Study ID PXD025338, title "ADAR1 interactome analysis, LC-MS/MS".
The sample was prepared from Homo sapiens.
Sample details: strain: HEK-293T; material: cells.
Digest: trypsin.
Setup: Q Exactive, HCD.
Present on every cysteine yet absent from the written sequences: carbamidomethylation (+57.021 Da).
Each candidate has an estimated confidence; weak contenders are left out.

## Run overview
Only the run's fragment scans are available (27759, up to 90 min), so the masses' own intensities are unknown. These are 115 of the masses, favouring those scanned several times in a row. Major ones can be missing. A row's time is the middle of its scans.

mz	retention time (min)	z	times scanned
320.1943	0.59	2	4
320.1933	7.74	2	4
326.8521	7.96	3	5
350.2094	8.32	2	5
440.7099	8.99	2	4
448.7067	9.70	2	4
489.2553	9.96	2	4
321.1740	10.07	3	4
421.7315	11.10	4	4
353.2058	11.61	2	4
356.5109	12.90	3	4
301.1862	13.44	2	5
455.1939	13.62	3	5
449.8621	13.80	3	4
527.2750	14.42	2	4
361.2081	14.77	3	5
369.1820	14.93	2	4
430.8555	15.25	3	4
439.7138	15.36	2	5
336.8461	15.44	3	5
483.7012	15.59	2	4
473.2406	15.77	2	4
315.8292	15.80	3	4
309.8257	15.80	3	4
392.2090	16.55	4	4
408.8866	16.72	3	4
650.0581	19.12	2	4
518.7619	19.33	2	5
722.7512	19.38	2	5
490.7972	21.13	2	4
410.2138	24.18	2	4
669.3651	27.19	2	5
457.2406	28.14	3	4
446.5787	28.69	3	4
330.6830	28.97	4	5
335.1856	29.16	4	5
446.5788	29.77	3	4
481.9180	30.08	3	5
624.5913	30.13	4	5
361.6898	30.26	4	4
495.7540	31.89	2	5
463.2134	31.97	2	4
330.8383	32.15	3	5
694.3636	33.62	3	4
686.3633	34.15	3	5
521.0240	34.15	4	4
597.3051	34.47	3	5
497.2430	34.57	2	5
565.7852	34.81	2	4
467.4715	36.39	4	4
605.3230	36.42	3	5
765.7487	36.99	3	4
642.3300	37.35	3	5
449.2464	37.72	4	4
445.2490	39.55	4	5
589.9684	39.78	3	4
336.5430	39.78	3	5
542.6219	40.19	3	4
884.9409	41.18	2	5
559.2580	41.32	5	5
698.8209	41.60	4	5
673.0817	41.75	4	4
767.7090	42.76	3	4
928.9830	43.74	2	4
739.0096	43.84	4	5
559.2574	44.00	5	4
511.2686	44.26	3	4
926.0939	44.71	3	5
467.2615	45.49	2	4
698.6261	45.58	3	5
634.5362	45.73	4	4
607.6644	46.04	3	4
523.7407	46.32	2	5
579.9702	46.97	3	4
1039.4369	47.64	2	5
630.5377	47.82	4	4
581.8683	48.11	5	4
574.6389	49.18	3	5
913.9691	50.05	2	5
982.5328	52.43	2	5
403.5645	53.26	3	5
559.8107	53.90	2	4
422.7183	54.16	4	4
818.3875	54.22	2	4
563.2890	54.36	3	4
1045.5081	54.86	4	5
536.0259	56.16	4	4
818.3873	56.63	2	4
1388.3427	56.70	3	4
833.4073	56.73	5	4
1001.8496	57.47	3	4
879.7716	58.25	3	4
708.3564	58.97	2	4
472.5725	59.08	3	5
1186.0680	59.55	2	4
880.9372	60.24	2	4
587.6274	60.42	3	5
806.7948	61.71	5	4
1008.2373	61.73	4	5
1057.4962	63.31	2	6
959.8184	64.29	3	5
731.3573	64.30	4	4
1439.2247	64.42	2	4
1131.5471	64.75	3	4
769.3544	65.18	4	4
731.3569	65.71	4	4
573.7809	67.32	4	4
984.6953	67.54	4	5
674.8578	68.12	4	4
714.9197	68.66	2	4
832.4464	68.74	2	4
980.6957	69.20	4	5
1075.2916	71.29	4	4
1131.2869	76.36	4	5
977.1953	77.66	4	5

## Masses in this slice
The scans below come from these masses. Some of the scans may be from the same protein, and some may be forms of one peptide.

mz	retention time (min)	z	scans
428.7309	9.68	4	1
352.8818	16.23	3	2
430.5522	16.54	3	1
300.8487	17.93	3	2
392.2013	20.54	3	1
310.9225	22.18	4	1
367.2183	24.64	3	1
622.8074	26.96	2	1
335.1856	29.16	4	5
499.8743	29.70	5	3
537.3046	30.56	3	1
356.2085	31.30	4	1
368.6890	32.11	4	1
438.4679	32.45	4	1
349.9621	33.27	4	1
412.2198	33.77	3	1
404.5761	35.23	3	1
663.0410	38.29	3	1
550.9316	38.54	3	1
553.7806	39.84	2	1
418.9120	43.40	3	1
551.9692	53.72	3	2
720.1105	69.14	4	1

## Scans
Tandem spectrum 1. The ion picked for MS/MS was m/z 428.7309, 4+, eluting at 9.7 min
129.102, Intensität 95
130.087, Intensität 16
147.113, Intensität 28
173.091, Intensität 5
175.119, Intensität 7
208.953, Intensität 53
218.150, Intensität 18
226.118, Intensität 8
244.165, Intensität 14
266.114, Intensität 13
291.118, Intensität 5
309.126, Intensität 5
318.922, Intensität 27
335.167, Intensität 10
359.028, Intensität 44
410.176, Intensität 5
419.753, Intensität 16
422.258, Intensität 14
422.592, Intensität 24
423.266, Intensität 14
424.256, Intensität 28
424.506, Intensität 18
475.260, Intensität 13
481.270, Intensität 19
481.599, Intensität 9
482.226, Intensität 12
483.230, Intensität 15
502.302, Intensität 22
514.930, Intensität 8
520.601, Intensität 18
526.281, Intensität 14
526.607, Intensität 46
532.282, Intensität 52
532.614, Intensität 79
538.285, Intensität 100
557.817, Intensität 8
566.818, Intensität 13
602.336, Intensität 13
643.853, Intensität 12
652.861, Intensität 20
Putative IDs:
- VGNHTAEGTGTNKKVAK | 99%
Peak labels:
m/z 538.285: y16^3
m/z 129.102: a2
m/z 147.113: y1
m/z 502.302: y10^2
m/z 652.861: y13^2
m/z 481.270: y14^3
m/z 218.150: y2
m/z 130.087: y1-NH3
m/z 423.266: y8^2
m/z 602.336: y12^2
m/z 566.818: y11^2
m/z 643.853: y13-H2O^2
m/z 557.817: y11-H2O^2
m/z 410.176: internal GNHT
m/z 173.091: internal TA

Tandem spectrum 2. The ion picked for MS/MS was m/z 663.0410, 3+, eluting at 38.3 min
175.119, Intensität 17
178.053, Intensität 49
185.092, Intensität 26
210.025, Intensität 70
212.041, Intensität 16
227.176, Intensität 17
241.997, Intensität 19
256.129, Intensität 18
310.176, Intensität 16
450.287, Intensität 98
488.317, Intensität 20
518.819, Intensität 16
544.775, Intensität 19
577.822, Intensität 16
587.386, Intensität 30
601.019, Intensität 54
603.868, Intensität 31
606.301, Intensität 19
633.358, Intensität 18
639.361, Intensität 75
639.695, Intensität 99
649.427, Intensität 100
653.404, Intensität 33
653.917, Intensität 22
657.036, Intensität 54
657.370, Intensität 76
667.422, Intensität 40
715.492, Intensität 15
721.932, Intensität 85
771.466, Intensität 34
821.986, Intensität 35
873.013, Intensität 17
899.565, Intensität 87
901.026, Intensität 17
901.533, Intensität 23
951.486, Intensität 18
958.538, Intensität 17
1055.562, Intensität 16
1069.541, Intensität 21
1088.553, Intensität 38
Putative IDs:
- AN(+0.98)GTTVHVGIHPSKVVITR | 98%
Peak labels:
m/z 639.695: y18^3 M+1
m/z 450.287: y8^2
m/z 899.565: y8
m/z 721.932: y13^2
m/z 657.370: parent-NH3^3
m/z 639.361: y18^3
m/z 601.019: y17^3
m/z 657.036: parent-H2O^3
m/z 1088.553: b11
m/z 821.986: y15^2
m/z 771.466: y14^2
m/z 653.404: y12^2
m/z 603.868: y11^2
m/z 587.386: y5
m/z 185.092: internal PS
m/z 901.533: y17^2 M+1
m/z 488.317: y4
m/z 544.775: b11^2
m/z 951.486: b10
m/z 901.026: y17^2
m/z 958.538: y18^2
m/z 175.119: y1
m/z 518.819: y9^2

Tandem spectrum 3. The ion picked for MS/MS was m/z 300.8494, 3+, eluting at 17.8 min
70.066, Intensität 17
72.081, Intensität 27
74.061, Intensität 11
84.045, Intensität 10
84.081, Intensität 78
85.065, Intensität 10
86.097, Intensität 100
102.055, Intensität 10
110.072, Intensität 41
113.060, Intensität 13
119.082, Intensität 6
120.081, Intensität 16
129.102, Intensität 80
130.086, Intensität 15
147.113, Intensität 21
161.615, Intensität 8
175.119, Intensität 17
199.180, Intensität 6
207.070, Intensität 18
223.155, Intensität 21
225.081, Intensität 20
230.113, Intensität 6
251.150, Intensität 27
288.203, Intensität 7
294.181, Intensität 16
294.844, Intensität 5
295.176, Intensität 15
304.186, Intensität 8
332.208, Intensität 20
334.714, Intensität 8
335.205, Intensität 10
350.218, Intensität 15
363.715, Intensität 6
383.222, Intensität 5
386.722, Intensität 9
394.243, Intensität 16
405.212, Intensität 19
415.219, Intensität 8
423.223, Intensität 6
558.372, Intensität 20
Putative IDs:
- HIVKEFK | 99%
Peak labels:
m/z 86.097: imm(L/I)
m/z 129.102: y1-H2O
m/z 84.081: imm(K-NH3)
m/z 110.072: imm(H)
m/z 251.150: b2
m/z 72.081: imm(V)
m/z 223.155: a2
m/z 147.113: y1
m/z 332.208: b3-H2O
m/z 405.212: y3-H2O
m/z 120.081: imm(F)
m/z 294.181: y2
m/z 350.218: b3
m/z 295.176: parent-NH3^3
m/z 130.086: y1-NH3
m/z 74.061: y1^2
m/z 84.045: imm(E-H2O)
m/z 102.055: imm(E)
m/z 423.223: y3
m/z 294.844: parent-H2O^3

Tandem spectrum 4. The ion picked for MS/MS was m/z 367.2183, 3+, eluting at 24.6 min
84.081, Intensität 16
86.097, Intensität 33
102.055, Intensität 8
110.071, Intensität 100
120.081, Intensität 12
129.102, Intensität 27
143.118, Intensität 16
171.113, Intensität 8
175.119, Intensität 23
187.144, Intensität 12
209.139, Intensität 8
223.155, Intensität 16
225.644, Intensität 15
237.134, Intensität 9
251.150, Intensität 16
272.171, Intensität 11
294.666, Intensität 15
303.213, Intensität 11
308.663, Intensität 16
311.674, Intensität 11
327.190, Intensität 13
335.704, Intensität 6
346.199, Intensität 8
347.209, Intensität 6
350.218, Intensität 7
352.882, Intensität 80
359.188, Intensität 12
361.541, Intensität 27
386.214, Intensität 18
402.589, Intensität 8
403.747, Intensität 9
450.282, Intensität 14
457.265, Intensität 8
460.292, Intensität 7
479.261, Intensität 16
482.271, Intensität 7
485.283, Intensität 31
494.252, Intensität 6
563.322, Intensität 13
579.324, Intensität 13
Putative IDs: no confident match

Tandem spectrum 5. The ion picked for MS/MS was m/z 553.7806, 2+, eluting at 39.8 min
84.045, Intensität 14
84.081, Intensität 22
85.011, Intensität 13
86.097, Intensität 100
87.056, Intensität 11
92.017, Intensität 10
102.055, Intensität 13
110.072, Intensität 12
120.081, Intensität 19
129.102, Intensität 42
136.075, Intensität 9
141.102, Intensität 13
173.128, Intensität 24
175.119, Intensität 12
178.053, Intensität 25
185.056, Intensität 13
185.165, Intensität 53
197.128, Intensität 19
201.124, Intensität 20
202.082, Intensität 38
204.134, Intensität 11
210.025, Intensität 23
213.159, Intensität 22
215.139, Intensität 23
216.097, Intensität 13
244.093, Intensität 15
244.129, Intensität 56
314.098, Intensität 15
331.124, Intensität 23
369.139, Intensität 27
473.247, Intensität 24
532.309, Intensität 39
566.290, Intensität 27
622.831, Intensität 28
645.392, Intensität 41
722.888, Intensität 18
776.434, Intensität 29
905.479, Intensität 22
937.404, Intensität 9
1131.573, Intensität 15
Putative IDs:
- SNEMITNLGK | 99%
Peak labels:
m/z 86.097: imm(L/I)
m/z 129.102: y1-H2O
m/z 645.392: y6
m/z 532.309: y5
m/z 202.082: b2
m/z 776.434: y7
m/z 331.124: b3
m/z 905.479: y8
m/z 84.081: imm(K-NH3)
m/z 314.098: b3-NH3
m/z 84.045: imm(E-H2O)
m/z 185.056: b2-NH3
m/z 102.055: imm(E)
m/z 87.056: imm(N)
m/z 204.134: y2

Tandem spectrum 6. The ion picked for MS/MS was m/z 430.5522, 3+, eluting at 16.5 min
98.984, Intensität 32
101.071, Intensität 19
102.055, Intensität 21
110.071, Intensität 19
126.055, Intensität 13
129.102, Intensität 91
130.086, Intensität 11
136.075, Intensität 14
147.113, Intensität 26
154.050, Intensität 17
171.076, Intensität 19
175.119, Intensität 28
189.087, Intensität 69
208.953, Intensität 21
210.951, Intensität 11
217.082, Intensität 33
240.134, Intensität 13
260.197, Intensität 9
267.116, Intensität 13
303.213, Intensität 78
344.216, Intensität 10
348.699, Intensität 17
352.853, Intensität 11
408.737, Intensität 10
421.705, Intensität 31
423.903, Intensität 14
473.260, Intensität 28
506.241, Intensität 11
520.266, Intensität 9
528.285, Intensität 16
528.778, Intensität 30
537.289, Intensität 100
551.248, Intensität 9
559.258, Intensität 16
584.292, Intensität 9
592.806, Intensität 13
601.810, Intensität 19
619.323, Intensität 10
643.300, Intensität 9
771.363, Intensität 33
Putative IDs:
- SEQEELRDKR | 98%
Peak labels:
m/z 537.289: y8^2
m/z 303.213: y2
m/z 189.087: a2
m/z 217.082: b2
m/z 528.778: y8-NH3^2
m/z 175.119: y1
m/z 473.260: y7^2
m/z 102.055: imm(E)
m/z 101.071: imm(Q)
m/z 601.810: y9^2
m/z 528.285: y8-H2O^2
m/z 592.806: y9-H2O^2
m/z 408.737: y6^2
m/z 344.216: y5^2

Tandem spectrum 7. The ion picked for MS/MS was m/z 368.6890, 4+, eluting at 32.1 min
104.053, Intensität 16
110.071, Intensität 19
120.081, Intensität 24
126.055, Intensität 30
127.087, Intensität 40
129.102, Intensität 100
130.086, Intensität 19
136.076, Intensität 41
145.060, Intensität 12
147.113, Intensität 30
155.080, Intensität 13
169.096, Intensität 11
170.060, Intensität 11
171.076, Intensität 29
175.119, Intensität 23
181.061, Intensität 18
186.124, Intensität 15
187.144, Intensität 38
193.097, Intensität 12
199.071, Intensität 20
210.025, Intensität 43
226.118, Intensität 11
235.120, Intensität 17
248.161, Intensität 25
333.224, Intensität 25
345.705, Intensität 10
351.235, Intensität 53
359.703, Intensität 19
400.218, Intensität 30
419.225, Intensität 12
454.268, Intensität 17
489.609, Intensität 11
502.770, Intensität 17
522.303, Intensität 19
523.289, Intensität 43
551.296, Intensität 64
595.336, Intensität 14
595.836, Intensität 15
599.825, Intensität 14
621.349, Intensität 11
Putative IDs:
- ESGPPHMKNFVTK | 99%
Peak labels:
m/z 129.102: y1-H2O
m/z 551.296: y9^2
m/z 400.218: y10^3
m/z 147.113: y1
m/z 248.161: y2
m/z 120.081: imm(F)
m/z 199.071: b2-H2O
m/z 130.086: y1-NH3
m/z 110.071: imm(H)
m/z 502.770: y8^2
m/z 104.053: imm(M)
m/z 599.825: y10^2
m/z 419.225: y11^3

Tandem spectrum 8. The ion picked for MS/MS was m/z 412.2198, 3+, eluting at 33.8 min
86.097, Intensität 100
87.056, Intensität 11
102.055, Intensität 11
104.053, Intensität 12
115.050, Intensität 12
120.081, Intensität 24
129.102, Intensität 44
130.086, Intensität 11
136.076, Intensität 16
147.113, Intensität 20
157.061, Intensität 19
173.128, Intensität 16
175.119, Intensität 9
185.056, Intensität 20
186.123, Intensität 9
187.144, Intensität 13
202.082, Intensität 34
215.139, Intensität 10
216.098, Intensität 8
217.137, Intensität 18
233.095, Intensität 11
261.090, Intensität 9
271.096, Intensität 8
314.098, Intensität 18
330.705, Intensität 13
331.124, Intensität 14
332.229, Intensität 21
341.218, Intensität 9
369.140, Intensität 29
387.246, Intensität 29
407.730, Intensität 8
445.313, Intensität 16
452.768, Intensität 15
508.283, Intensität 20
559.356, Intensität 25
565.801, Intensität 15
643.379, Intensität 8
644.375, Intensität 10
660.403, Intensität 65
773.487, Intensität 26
Compared with scan 5, this peptide measures about 128.09 Da heavier. Recurring here: that scan's b2 and b3. Shifted by that mass: that scan's y2 to 332.229 (y3 here), y5 to 660.403 (y6 here), y6 to 773.487 (y7 here).
Putative IDs:
- SNEMITNLGKK | 99%
Peak labels:
m/z 86.097: imm(L/I)
m/z 660.403: y6
m/z 129.102: y1-H2O
m/z 202.082: b2
m/z 387.246: y7^2
m/z 773.487: y7
m/z 559.356: y5
m/z 332.229: y3
m/z 508.283: y9-H2O^2
m/z 147.113: y1
m/z 185.056: b2-NH3
m/z 314.098: b3-NH3
m/z 445.313: y4
m/z 565.801: y10-NH3^2
m/z 452.768: y8^2
m/z 331.124: b3
m/z 330.705: y6^2
m/z 187.144: internal IT-CO
m/z 104.053: imm(M)
m/z 102.055: imm(E)
m/z 130.086: y1-NH3
m/z 233.095: internal EM-CO
m/z 87.056: imm(N)
m/z 215.139: internal IT
m/z 186.123: internal GK
m/z 261.090: internal EM
m/z 216.098: internal TN
m/z 643.379: y6-NH3

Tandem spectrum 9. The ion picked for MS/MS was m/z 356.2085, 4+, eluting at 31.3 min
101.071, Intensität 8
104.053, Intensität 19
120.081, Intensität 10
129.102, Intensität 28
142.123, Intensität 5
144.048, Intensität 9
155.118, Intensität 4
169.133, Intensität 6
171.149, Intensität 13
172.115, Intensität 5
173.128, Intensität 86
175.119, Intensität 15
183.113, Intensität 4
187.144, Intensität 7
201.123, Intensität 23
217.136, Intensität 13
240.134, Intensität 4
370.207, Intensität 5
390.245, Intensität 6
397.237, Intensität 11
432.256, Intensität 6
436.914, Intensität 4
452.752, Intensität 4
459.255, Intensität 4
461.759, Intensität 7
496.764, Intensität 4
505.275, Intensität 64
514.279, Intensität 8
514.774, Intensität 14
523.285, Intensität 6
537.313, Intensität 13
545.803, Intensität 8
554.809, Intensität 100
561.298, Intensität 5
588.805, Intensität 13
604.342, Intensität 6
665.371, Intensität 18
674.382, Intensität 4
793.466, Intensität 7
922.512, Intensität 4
Putative IDs:
- ITVVSEKQFSKR | 99%
Peak labels:
m/z 554.809: y9^2
m/z 173.128: internal TV-CO
m/z 505.275: y8^2
m/z 201.123: internal TV
m/z 665.371: y5
m/z 175.119: y1
m/z 537.313: y4
m/z 397.237: y6^2
m/z 120.081: imm(F)
m/z 545.803: y9-H2O^2
m/z 101.071: imm(Q)
m/z 187.144: a2
m/z 793.466: y6
m/z 461.759: y7^2
m/z 390.245: y3
m/z 604.342: y10^2
m/z 370.207: y9^3
m/z 436.914: y11^3
m/z 452.752: y7-H2O^2
m/z 183.113: internal TV-H2O
m/z 496.764: y8-NH3^2
m/z 922.512: y7

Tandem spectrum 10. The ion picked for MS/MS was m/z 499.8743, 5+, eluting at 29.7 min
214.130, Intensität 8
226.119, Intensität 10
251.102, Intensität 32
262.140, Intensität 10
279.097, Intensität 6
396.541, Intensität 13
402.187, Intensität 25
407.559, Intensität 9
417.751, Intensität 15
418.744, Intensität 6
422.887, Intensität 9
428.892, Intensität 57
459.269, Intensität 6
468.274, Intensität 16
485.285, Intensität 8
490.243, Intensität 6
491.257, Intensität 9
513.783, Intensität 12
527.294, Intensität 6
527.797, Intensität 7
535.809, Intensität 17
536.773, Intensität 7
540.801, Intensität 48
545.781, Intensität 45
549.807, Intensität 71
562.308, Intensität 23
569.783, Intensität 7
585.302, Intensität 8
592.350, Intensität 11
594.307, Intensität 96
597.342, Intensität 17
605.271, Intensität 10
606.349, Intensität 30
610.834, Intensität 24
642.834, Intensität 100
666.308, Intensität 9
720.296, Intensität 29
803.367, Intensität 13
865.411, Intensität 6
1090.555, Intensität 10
Putative IDs:
- ILAMEEALN(+0.98)WIKYAGDVTILTK at M+2 | 30%
- ILAMEEALNWIKYAGDVTILTK at M+3 | 5%
Deamidation and a 13C precursor both add about 1 Da.
Peak labels, taking the likeliest candidate:
m/z 540.801: y10^2
m/z 459.269: y9^2

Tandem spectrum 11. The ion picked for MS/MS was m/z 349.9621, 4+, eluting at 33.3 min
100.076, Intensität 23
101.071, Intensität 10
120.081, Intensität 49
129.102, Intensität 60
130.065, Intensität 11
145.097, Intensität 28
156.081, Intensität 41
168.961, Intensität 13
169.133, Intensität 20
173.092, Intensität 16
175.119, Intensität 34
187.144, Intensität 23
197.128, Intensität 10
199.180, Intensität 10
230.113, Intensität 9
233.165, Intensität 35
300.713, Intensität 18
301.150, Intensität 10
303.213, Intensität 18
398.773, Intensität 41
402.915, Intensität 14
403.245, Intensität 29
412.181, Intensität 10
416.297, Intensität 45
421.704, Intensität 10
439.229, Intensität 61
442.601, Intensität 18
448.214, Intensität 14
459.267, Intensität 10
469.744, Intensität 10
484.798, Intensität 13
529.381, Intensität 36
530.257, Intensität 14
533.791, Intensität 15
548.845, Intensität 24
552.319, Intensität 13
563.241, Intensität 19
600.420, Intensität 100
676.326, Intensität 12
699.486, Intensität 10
Putative IDs:
- ATQKGDPVAILKR | 99%
Peak labels:
m/z 600.420: y5
m/z 416.297: y3
m/z 398.773: y7^2
m/z 529.381: y4
m/z 175.119: y1
m/z 145.097: a2
m/z 548.845: y10^2
m/z 169.133: internal PV-CO
m/z 442.601: y12^3
m/z 300.713: y5^2
m/z 303.213: y2
m/z 173.092: b2
m/z 484.798: y9^2
m/z 301.150: b3
m/z 101.071: imm(Q)
m/z 699.486: y6
m/z 197.128: internal PV
m/z 230.113: internal TQ

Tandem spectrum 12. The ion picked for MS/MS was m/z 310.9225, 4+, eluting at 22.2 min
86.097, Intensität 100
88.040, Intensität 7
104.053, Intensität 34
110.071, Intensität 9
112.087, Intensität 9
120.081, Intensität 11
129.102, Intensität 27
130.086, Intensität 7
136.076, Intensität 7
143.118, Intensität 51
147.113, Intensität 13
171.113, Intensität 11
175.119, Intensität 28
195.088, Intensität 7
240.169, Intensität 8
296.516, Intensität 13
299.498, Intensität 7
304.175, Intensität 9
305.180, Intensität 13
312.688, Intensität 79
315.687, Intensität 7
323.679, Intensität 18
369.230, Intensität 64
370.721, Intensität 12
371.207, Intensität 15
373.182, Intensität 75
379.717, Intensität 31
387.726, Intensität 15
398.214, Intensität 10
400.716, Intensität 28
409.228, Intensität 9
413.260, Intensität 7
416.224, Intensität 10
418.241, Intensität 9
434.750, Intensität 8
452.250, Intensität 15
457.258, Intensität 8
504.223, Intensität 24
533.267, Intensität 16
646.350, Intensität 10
Putative IDs:
- RTDMLGHVRR | 90%
Peak labels:
m/z 86.097: imm(L/I)
m/z 312.688: y5^2
m/z 373.182: b3
m/z 369.230: y6^2
m/z 143.118: internal LG-CO
m/z 104.053: imm(M)
m/z 175.119: y1
m/z 504.223: b4
m/z 171.113: internal LG
m/z 112.087: imm(R-NH3)
m/z 304.175: y5-NH3^2
m/z 110.071: imm(H)
m/z 434.750: y7^2
m/z 88.040: imm(D)
m/z 413.260: y3-NH3
m/z 195.088: internal GH

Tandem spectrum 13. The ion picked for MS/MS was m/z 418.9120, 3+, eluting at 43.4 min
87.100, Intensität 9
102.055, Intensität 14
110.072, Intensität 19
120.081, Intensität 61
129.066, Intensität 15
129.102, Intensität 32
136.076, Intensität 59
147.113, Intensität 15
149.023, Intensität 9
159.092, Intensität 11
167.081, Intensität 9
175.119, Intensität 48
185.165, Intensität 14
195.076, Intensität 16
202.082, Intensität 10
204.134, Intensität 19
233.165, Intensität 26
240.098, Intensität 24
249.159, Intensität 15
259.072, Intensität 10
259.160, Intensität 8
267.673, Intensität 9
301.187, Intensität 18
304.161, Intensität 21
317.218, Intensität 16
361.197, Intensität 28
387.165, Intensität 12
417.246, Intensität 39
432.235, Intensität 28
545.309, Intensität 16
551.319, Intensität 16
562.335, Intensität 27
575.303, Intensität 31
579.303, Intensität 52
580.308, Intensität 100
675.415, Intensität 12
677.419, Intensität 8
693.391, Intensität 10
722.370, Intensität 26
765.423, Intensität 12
Putative IDs:
- KK(+43.01)YVIYIER | 80%
- K(+43.01)KYVIYIER | 5%
The peaks do not settle the modification site.
Peak labels, taking the likeliest candidate:
m/z 580.308: y4
m/z 136.076: imm(Y)
m/z 175.119: y1
m/z 417.246: y3
m/z 562.335: b4
m/z 304.161: y2
m/z 545.309: b4-NH3
m/z 102.055: imm(E)
m/z 675.415: b5
m/z 693.391: y5

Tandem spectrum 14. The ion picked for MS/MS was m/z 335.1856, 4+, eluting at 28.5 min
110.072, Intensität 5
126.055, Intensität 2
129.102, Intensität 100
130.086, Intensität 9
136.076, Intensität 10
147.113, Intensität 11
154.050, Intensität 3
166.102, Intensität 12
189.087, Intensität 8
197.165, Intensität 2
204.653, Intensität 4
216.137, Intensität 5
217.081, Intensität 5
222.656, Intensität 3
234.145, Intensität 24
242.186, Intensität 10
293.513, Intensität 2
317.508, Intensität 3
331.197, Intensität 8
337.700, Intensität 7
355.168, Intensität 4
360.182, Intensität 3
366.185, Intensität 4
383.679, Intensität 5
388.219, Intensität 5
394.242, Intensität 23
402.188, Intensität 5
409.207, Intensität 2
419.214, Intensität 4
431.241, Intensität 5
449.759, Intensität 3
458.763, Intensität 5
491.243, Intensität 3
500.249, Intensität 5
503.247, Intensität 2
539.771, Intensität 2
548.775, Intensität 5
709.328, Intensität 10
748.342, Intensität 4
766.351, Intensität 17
Putative IDs: none found

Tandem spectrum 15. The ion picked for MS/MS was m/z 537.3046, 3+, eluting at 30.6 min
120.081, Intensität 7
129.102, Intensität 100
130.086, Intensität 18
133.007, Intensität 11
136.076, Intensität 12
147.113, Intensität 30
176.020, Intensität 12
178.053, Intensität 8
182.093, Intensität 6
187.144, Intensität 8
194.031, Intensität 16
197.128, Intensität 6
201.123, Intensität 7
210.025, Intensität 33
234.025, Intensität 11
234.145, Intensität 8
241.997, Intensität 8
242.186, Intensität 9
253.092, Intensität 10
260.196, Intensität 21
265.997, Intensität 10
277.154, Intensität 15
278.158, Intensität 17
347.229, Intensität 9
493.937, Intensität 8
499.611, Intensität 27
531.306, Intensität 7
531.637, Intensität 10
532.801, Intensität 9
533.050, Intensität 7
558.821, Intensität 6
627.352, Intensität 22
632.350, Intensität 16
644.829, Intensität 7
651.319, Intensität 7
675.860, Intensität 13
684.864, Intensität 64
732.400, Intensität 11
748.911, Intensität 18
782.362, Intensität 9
Putative IDs:
- IKDHLQSGRLDLSK | 99%
Peak labels:
m/z 129.102: y1-H2O
m/z 684.864: y12^2
m/z 147.113: y1
m/z 499.611: y13^3
m/z 627.352: y11^2
m/z 130.086: y1-NH3
m/z 748.911: y13^2
m/z 675.860: y12-H2O^2
m/z 732.400: b13^2
m/z 531.637: parent-H2O^3 M+1
m/z 347.229: y3
m/z 242.186: b2
m/z 234.145: y2
m/z 531.306: parent-H2O^3
m/z 558.821: y10^2

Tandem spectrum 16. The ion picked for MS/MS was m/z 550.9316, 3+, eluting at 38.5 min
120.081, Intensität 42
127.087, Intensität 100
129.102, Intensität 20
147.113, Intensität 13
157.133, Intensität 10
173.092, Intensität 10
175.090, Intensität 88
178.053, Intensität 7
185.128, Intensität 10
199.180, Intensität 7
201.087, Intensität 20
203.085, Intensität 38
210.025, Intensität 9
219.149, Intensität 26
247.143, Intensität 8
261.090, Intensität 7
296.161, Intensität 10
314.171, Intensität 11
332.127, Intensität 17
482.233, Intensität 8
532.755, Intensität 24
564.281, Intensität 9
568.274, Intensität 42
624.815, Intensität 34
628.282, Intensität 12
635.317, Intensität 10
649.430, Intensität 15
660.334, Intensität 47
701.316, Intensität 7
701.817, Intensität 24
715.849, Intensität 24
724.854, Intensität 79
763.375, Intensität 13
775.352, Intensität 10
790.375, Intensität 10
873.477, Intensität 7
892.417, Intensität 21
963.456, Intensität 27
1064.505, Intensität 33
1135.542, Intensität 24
Putative IDs:
- AMEALATAEQACKEK | 99%
Peak labels:
m/z 175.090: a2
m/z 724.854: y13^2
m/z 660.334: y12^2
m/z 568.274: y10^2
m/z 203.085: b2
m/z 624.815: y11^2
m/z 1064.505: y9
m/z 963.456: y8
m/z 532.755: y9^2
m/z 715.849: y13-H2O^2
m/z 1135.542: y10
m/z 892.417: y7
m/z 129.102: y1-H2O
m/z 201.087: internal EA
m/z 332.127: b3
m/z 763.375: y6
m/z 147.113: y1
m/z 314.171: internal EAL
m/z 635.317: y5
m/z 173.092: internal AT
m/z 185.128: internal AL
m/z 157.133: internal AL-CO
m/z 790.375: y14^2
m/z 296.161: internal EAL-H2O
m/z 564.281: y4
m/z 482.233: y8^2
m/z 261.090: internal ME

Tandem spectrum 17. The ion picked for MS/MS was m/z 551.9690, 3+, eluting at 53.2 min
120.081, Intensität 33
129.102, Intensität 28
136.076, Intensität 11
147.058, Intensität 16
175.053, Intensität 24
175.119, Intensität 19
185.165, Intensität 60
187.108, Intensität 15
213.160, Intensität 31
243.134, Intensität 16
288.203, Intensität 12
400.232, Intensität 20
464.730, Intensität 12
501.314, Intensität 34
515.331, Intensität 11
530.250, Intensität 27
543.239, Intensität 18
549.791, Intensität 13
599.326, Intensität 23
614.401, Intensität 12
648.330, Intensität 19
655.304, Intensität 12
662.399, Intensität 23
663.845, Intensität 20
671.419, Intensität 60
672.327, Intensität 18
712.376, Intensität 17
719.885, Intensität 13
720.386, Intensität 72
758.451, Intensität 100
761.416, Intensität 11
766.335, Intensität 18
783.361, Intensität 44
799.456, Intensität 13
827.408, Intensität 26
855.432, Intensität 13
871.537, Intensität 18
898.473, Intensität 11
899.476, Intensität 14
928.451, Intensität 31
Putative IDs:
- (-17.03)-QATKDAGQISGLNVLR | 99%
Peak labels:
m/z 758.451: y7
m/z 671.419: y6
m/z 783.361: b8
m/z 501.314: y4
m/z 175.119: y1
m/z 766.335: b8-NH3
m/z 871.537: y8
m/z 288.203: y2
m/z 614.401: y5
m/z 655.304: b7

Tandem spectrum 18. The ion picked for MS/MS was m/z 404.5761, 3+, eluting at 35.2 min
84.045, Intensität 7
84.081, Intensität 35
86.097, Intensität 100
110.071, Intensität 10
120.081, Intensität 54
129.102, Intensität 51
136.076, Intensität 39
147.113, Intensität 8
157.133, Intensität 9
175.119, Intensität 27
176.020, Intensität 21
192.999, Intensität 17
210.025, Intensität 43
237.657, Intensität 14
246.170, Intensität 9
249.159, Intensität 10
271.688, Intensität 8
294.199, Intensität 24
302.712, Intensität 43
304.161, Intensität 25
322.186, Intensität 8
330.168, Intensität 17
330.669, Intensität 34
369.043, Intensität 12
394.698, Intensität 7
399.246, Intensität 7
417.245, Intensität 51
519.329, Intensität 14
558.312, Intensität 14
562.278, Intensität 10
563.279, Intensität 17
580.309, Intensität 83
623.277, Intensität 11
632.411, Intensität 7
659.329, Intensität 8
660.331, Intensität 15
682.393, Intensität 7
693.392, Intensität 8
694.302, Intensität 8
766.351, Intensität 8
Putative IDs:
- KKYVIYIER | 99%
Peak labels:
m/z 86.097: imm(L/I)
m/z 580.309: y4
m/z 129.102: b2^2
m/z 417.245: y3
m/z 136.076: imm(Y)
m/z 84.081: imm(K-NH3)
m/z 175.119: y1
m/z 304.161: y2
m/z 563.279: y4-NH3
m/z 519.329: b4
m/z 693.392: y5
m/z 84.045: imm(E-H2O)
m/z 632.411: b5

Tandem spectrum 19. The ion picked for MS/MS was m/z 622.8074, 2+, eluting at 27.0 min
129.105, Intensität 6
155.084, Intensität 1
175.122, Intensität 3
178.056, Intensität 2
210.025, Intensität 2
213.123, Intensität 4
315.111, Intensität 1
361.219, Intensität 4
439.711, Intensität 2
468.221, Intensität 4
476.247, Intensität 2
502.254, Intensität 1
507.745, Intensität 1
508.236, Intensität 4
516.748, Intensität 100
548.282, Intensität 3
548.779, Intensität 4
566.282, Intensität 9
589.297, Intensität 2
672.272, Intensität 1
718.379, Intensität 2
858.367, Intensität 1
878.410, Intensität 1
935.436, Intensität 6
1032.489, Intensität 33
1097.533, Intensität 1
Putative IDs:
- (+42.01)-AVPGCNKDSVR | 99%
Peak labels:
m/z 516.748: y9^2
m/z 1032.489: y9
m/z 566.282: y10^2
m/z 935.436: y8
m/z 213.123: b2
m/z 361.219: y3
m/z 508.236: y9-NH3^2
m/z 468.221: y8^2
m/z 718.379: y6
m/z 439.711: y7^2
m/z 476.247: y4
m/z 672.272: internal PGCNKD
m/z 878.410: y7
m/z 315.111: internal PGC
m/z 507.745: y9-H2O^2

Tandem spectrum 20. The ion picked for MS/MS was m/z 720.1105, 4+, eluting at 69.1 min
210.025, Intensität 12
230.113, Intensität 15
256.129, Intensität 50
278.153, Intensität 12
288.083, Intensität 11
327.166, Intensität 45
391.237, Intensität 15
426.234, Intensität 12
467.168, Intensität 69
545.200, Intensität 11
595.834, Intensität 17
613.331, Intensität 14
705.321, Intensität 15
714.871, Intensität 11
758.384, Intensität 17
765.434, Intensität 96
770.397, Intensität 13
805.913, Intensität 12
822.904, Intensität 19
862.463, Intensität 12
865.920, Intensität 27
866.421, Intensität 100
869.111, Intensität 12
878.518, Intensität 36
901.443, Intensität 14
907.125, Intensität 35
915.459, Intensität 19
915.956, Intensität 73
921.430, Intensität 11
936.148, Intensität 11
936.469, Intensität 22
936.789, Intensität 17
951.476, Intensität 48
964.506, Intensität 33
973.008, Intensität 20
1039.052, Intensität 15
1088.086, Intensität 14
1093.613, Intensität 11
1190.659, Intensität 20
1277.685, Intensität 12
Putative IDs:
- ASN(+0.98)GDAWVEAHGKLYSPSQIGAFVLMK | 70%
Peak labels:
m/z 765.434: y7
m/z 878.518: y8
m/z 907.125: y25^3
m/z 1190.659: y11
m/z 595.834: y11^2
m/z 391.237: y3
m/z 1088.086: y20^2
m/z 426.234: internal PSQI
m/z 1277.685: y12
m/z 278.153: y2
m/z 288.083: internal N(+0.98)GD
m/z 1093.613: y10

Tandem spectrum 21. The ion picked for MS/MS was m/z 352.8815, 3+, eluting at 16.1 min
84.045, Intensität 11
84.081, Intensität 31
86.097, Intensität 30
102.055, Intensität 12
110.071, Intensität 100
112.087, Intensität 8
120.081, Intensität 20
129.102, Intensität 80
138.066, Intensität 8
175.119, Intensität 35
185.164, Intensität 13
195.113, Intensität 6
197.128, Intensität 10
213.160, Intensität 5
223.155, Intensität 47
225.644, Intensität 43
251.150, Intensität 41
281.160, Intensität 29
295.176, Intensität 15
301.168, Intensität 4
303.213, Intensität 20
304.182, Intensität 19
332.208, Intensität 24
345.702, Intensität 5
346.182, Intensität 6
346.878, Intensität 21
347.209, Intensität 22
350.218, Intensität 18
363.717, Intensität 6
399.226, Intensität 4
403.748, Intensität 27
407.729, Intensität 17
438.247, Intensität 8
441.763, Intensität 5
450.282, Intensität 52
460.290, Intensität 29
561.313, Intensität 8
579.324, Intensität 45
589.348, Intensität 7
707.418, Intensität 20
Against scan 3, the neutral mass is about 156.10 Da heavier. Shared peaks include that scan's b2 and b3. Moved by the same mass: that scan's y1 to 303.213 (y2 here), y2 to 450.282 (y3 here), y3 to 579.324 (y4 here).
Putative IDs:
- HIVKEFKR | 99%
Peak labels:
m/z 110.071: imm(H)
m/z 450.282: y3
m/z 223.155: a2
m/z 579.324: y4
m/z 225.644: y3^2
m/z 251.150: b2
m/z 175.119: y1
m/z 84.081: imm(K-NH3)
m/z 86.097: imm(L/I)
m/z 281.160: y4-H2O^2
m/z 460.290: y7^2
m/z 403.748: y6^2
m/z 332.208: b3-H2O
m/z 347.209: parent-NH3^3
m/z 346.878: parent-H2O^3
m/z 120.081: imm(F)
m/z 303.213: y2
m/z 707.418: y5
m/z 304.182: b5^2
m/z 350.218: b3
m/z 295.176: b5-H2O^2
m/z 185.164: internal IV-CO
m/z 102.055: imm(E)
m/z 84.045: imm(E-H2O)
m/z 112.087: imm(R-NH3)
m/z 561.313: y4-H2O
m/z 589.348: b5-H2O
m/z 441.763: b7^2
m/z 213.160: internal IV
m/z 345.702: y5-NH3^2

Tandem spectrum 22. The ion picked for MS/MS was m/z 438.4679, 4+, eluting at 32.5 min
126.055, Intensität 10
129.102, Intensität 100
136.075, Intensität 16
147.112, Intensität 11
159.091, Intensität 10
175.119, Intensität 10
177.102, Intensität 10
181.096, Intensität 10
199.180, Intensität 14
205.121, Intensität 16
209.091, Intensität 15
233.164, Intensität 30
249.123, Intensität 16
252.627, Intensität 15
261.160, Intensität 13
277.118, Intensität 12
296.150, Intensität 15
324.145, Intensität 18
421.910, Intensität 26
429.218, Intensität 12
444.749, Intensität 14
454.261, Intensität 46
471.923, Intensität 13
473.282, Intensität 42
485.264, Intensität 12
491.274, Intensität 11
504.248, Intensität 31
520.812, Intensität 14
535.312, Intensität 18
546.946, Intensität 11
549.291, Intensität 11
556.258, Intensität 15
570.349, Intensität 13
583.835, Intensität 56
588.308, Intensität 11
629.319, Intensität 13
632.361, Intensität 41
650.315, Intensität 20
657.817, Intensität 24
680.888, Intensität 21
Putative IDs:
- HWIGCGAHLSKPMEK | 99%
Peak labels:
m/z 129.102: y1-H2O
m/z 504.248: y4
m/z 657.817: y12^2
m/z 324.145: b2
m/z 296.150: a2
m/z 252.627: y4^2
m/z 485.264: y8^2
m/z 147.112: y1
m/z 549.291: y10^2
m/z 159.091: imm(W)

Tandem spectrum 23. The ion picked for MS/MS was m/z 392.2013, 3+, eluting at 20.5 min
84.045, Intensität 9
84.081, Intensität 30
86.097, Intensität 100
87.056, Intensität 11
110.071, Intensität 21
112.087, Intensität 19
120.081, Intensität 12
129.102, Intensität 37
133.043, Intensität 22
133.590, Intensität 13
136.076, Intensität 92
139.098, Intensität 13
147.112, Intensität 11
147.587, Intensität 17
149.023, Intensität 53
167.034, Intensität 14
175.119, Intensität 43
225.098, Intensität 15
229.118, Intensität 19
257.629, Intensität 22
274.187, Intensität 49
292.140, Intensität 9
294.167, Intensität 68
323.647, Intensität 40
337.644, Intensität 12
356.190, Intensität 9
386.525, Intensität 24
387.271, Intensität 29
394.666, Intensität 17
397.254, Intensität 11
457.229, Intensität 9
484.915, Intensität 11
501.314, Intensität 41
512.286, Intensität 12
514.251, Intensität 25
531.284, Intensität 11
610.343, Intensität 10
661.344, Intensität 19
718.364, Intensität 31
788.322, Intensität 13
Putative IDs:
- RHYGCNIVR | 99%
Peak labels:
m/z 86.097: imm(L/I)
m/z 136.076: imm(Y)
m/z 294.167: b2
m/z 274.187: y2
m/z 175.119: y1
m/z 501.314: y4
m/z 718.364: y6
m/z 387.271: y3
m/z 514.251: b4
m/z 386.525: parent-NH3^3
m/z 133.043: imm(C(cam))
m/z 257.629: b4^2
m/z 110.071: imm(H)
m/z 112.087: imm(R-NH3)
m/z 661.344: y5
m/z 229.118: b3^2
m/z 147.587: b2^2
m/z 394.666: b6^2
m/z 788.322: b6
m/z 337.644: b5^2
m/z 87.056: imm(N)
m/z 457.229: b3

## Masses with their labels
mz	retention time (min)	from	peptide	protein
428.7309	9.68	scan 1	VGNHTAEGTGTNKKVAK	STAU1
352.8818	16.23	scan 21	HIVKEFKR	HSPA9
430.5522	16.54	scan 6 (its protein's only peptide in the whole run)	SEQEELRDKR	KRI1 (rests on one peptide)
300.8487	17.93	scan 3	HIVKEFK	HSPA9
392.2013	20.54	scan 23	RHYGCNIVR	TRMT1L
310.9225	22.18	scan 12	RTDMLGHVRR	TRMT1L
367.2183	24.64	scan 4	no label	-
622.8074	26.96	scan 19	(+42.01)-AVPGCNKDSVR	SREK1IP1
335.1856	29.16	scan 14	no label	-
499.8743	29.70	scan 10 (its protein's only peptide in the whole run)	ILAMEEALN(+0.98)WIKYAGDVTILTK at M+2 (only a guess)	TTC3, if the peptide is right (rests on one peptide)
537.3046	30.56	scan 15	IKDHLQSGRLDLSK	DDX50
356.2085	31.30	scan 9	ITVVSEKQFSKR	RPL22L1
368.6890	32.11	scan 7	ESGPPHMKNFVTK	STAU1
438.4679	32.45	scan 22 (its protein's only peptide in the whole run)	HWIGCGAHLSKPMEK	MRPS16 (rests on one peptide)
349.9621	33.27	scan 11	ATQKGDPVAILKR	RRBP1
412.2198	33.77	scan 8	SNEMITNLGKK	TRMT1L
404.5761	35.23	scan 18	KKYVIYIER	RPL26 (or a close relative)
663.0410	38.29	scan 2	AN(+0.98)GTTVHVGIHPSKVVITR	RPL26 (or a close relative)
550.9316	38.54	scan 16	AMEALATAEQACKEK	RRBP1
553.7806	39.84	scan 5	SNEMITNLGK	TRMT1L
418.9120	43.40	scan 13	KK(+43.01)YVIYIER (site uncertain)	RPL26 (or a close relative)
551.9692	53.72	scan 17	(-17.03)-QATKDAGQISGLNVLR	HSPA9
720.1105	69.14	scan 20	ASN(+0.98)GDAWVEAHGKLYSPSQIGAFVLMK (uncertain)	HSPA9, if the peptide is right

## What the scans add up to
- Scans 1 and 7: 2 peptides of Double-stranded RNA-binding protein Staufen homolog 1 (STAU1, O95793). These scans cover residues 207-219 and 325-341 of its 577 residues.
- Scans 2, 13 and 18: 2 peptides of Large ribosomal subunit protein uL24 (RPL26, P61254). These scans cover residues 76-84 and 90-108 of its 145 residues. Each could also come from a close relative.
- Scans 3, 17 and 21: 3 peptides of Stress-70 protein, mitochondrial (HSPA9, P38646). These scans cover residues 203-218 and 285-292 of its 679 residues. Scan 20 may belong here too.
- Scans 5, 8, 12 and 23: 4 peptides of tRNA (guanine(27)-N(2))-dimethyltransferase (TRMT1L, Q7Z2T5). These scans cover residues 196-205, 415-423 and 612-622 of its 733 residues.
- Scans 11 and 16: 2 peptides of Ribosome-binding protein 1 (RRBP1, Q9P2E9). These scans cover residues 688-700 and 1027-1041 of its 1410 residues.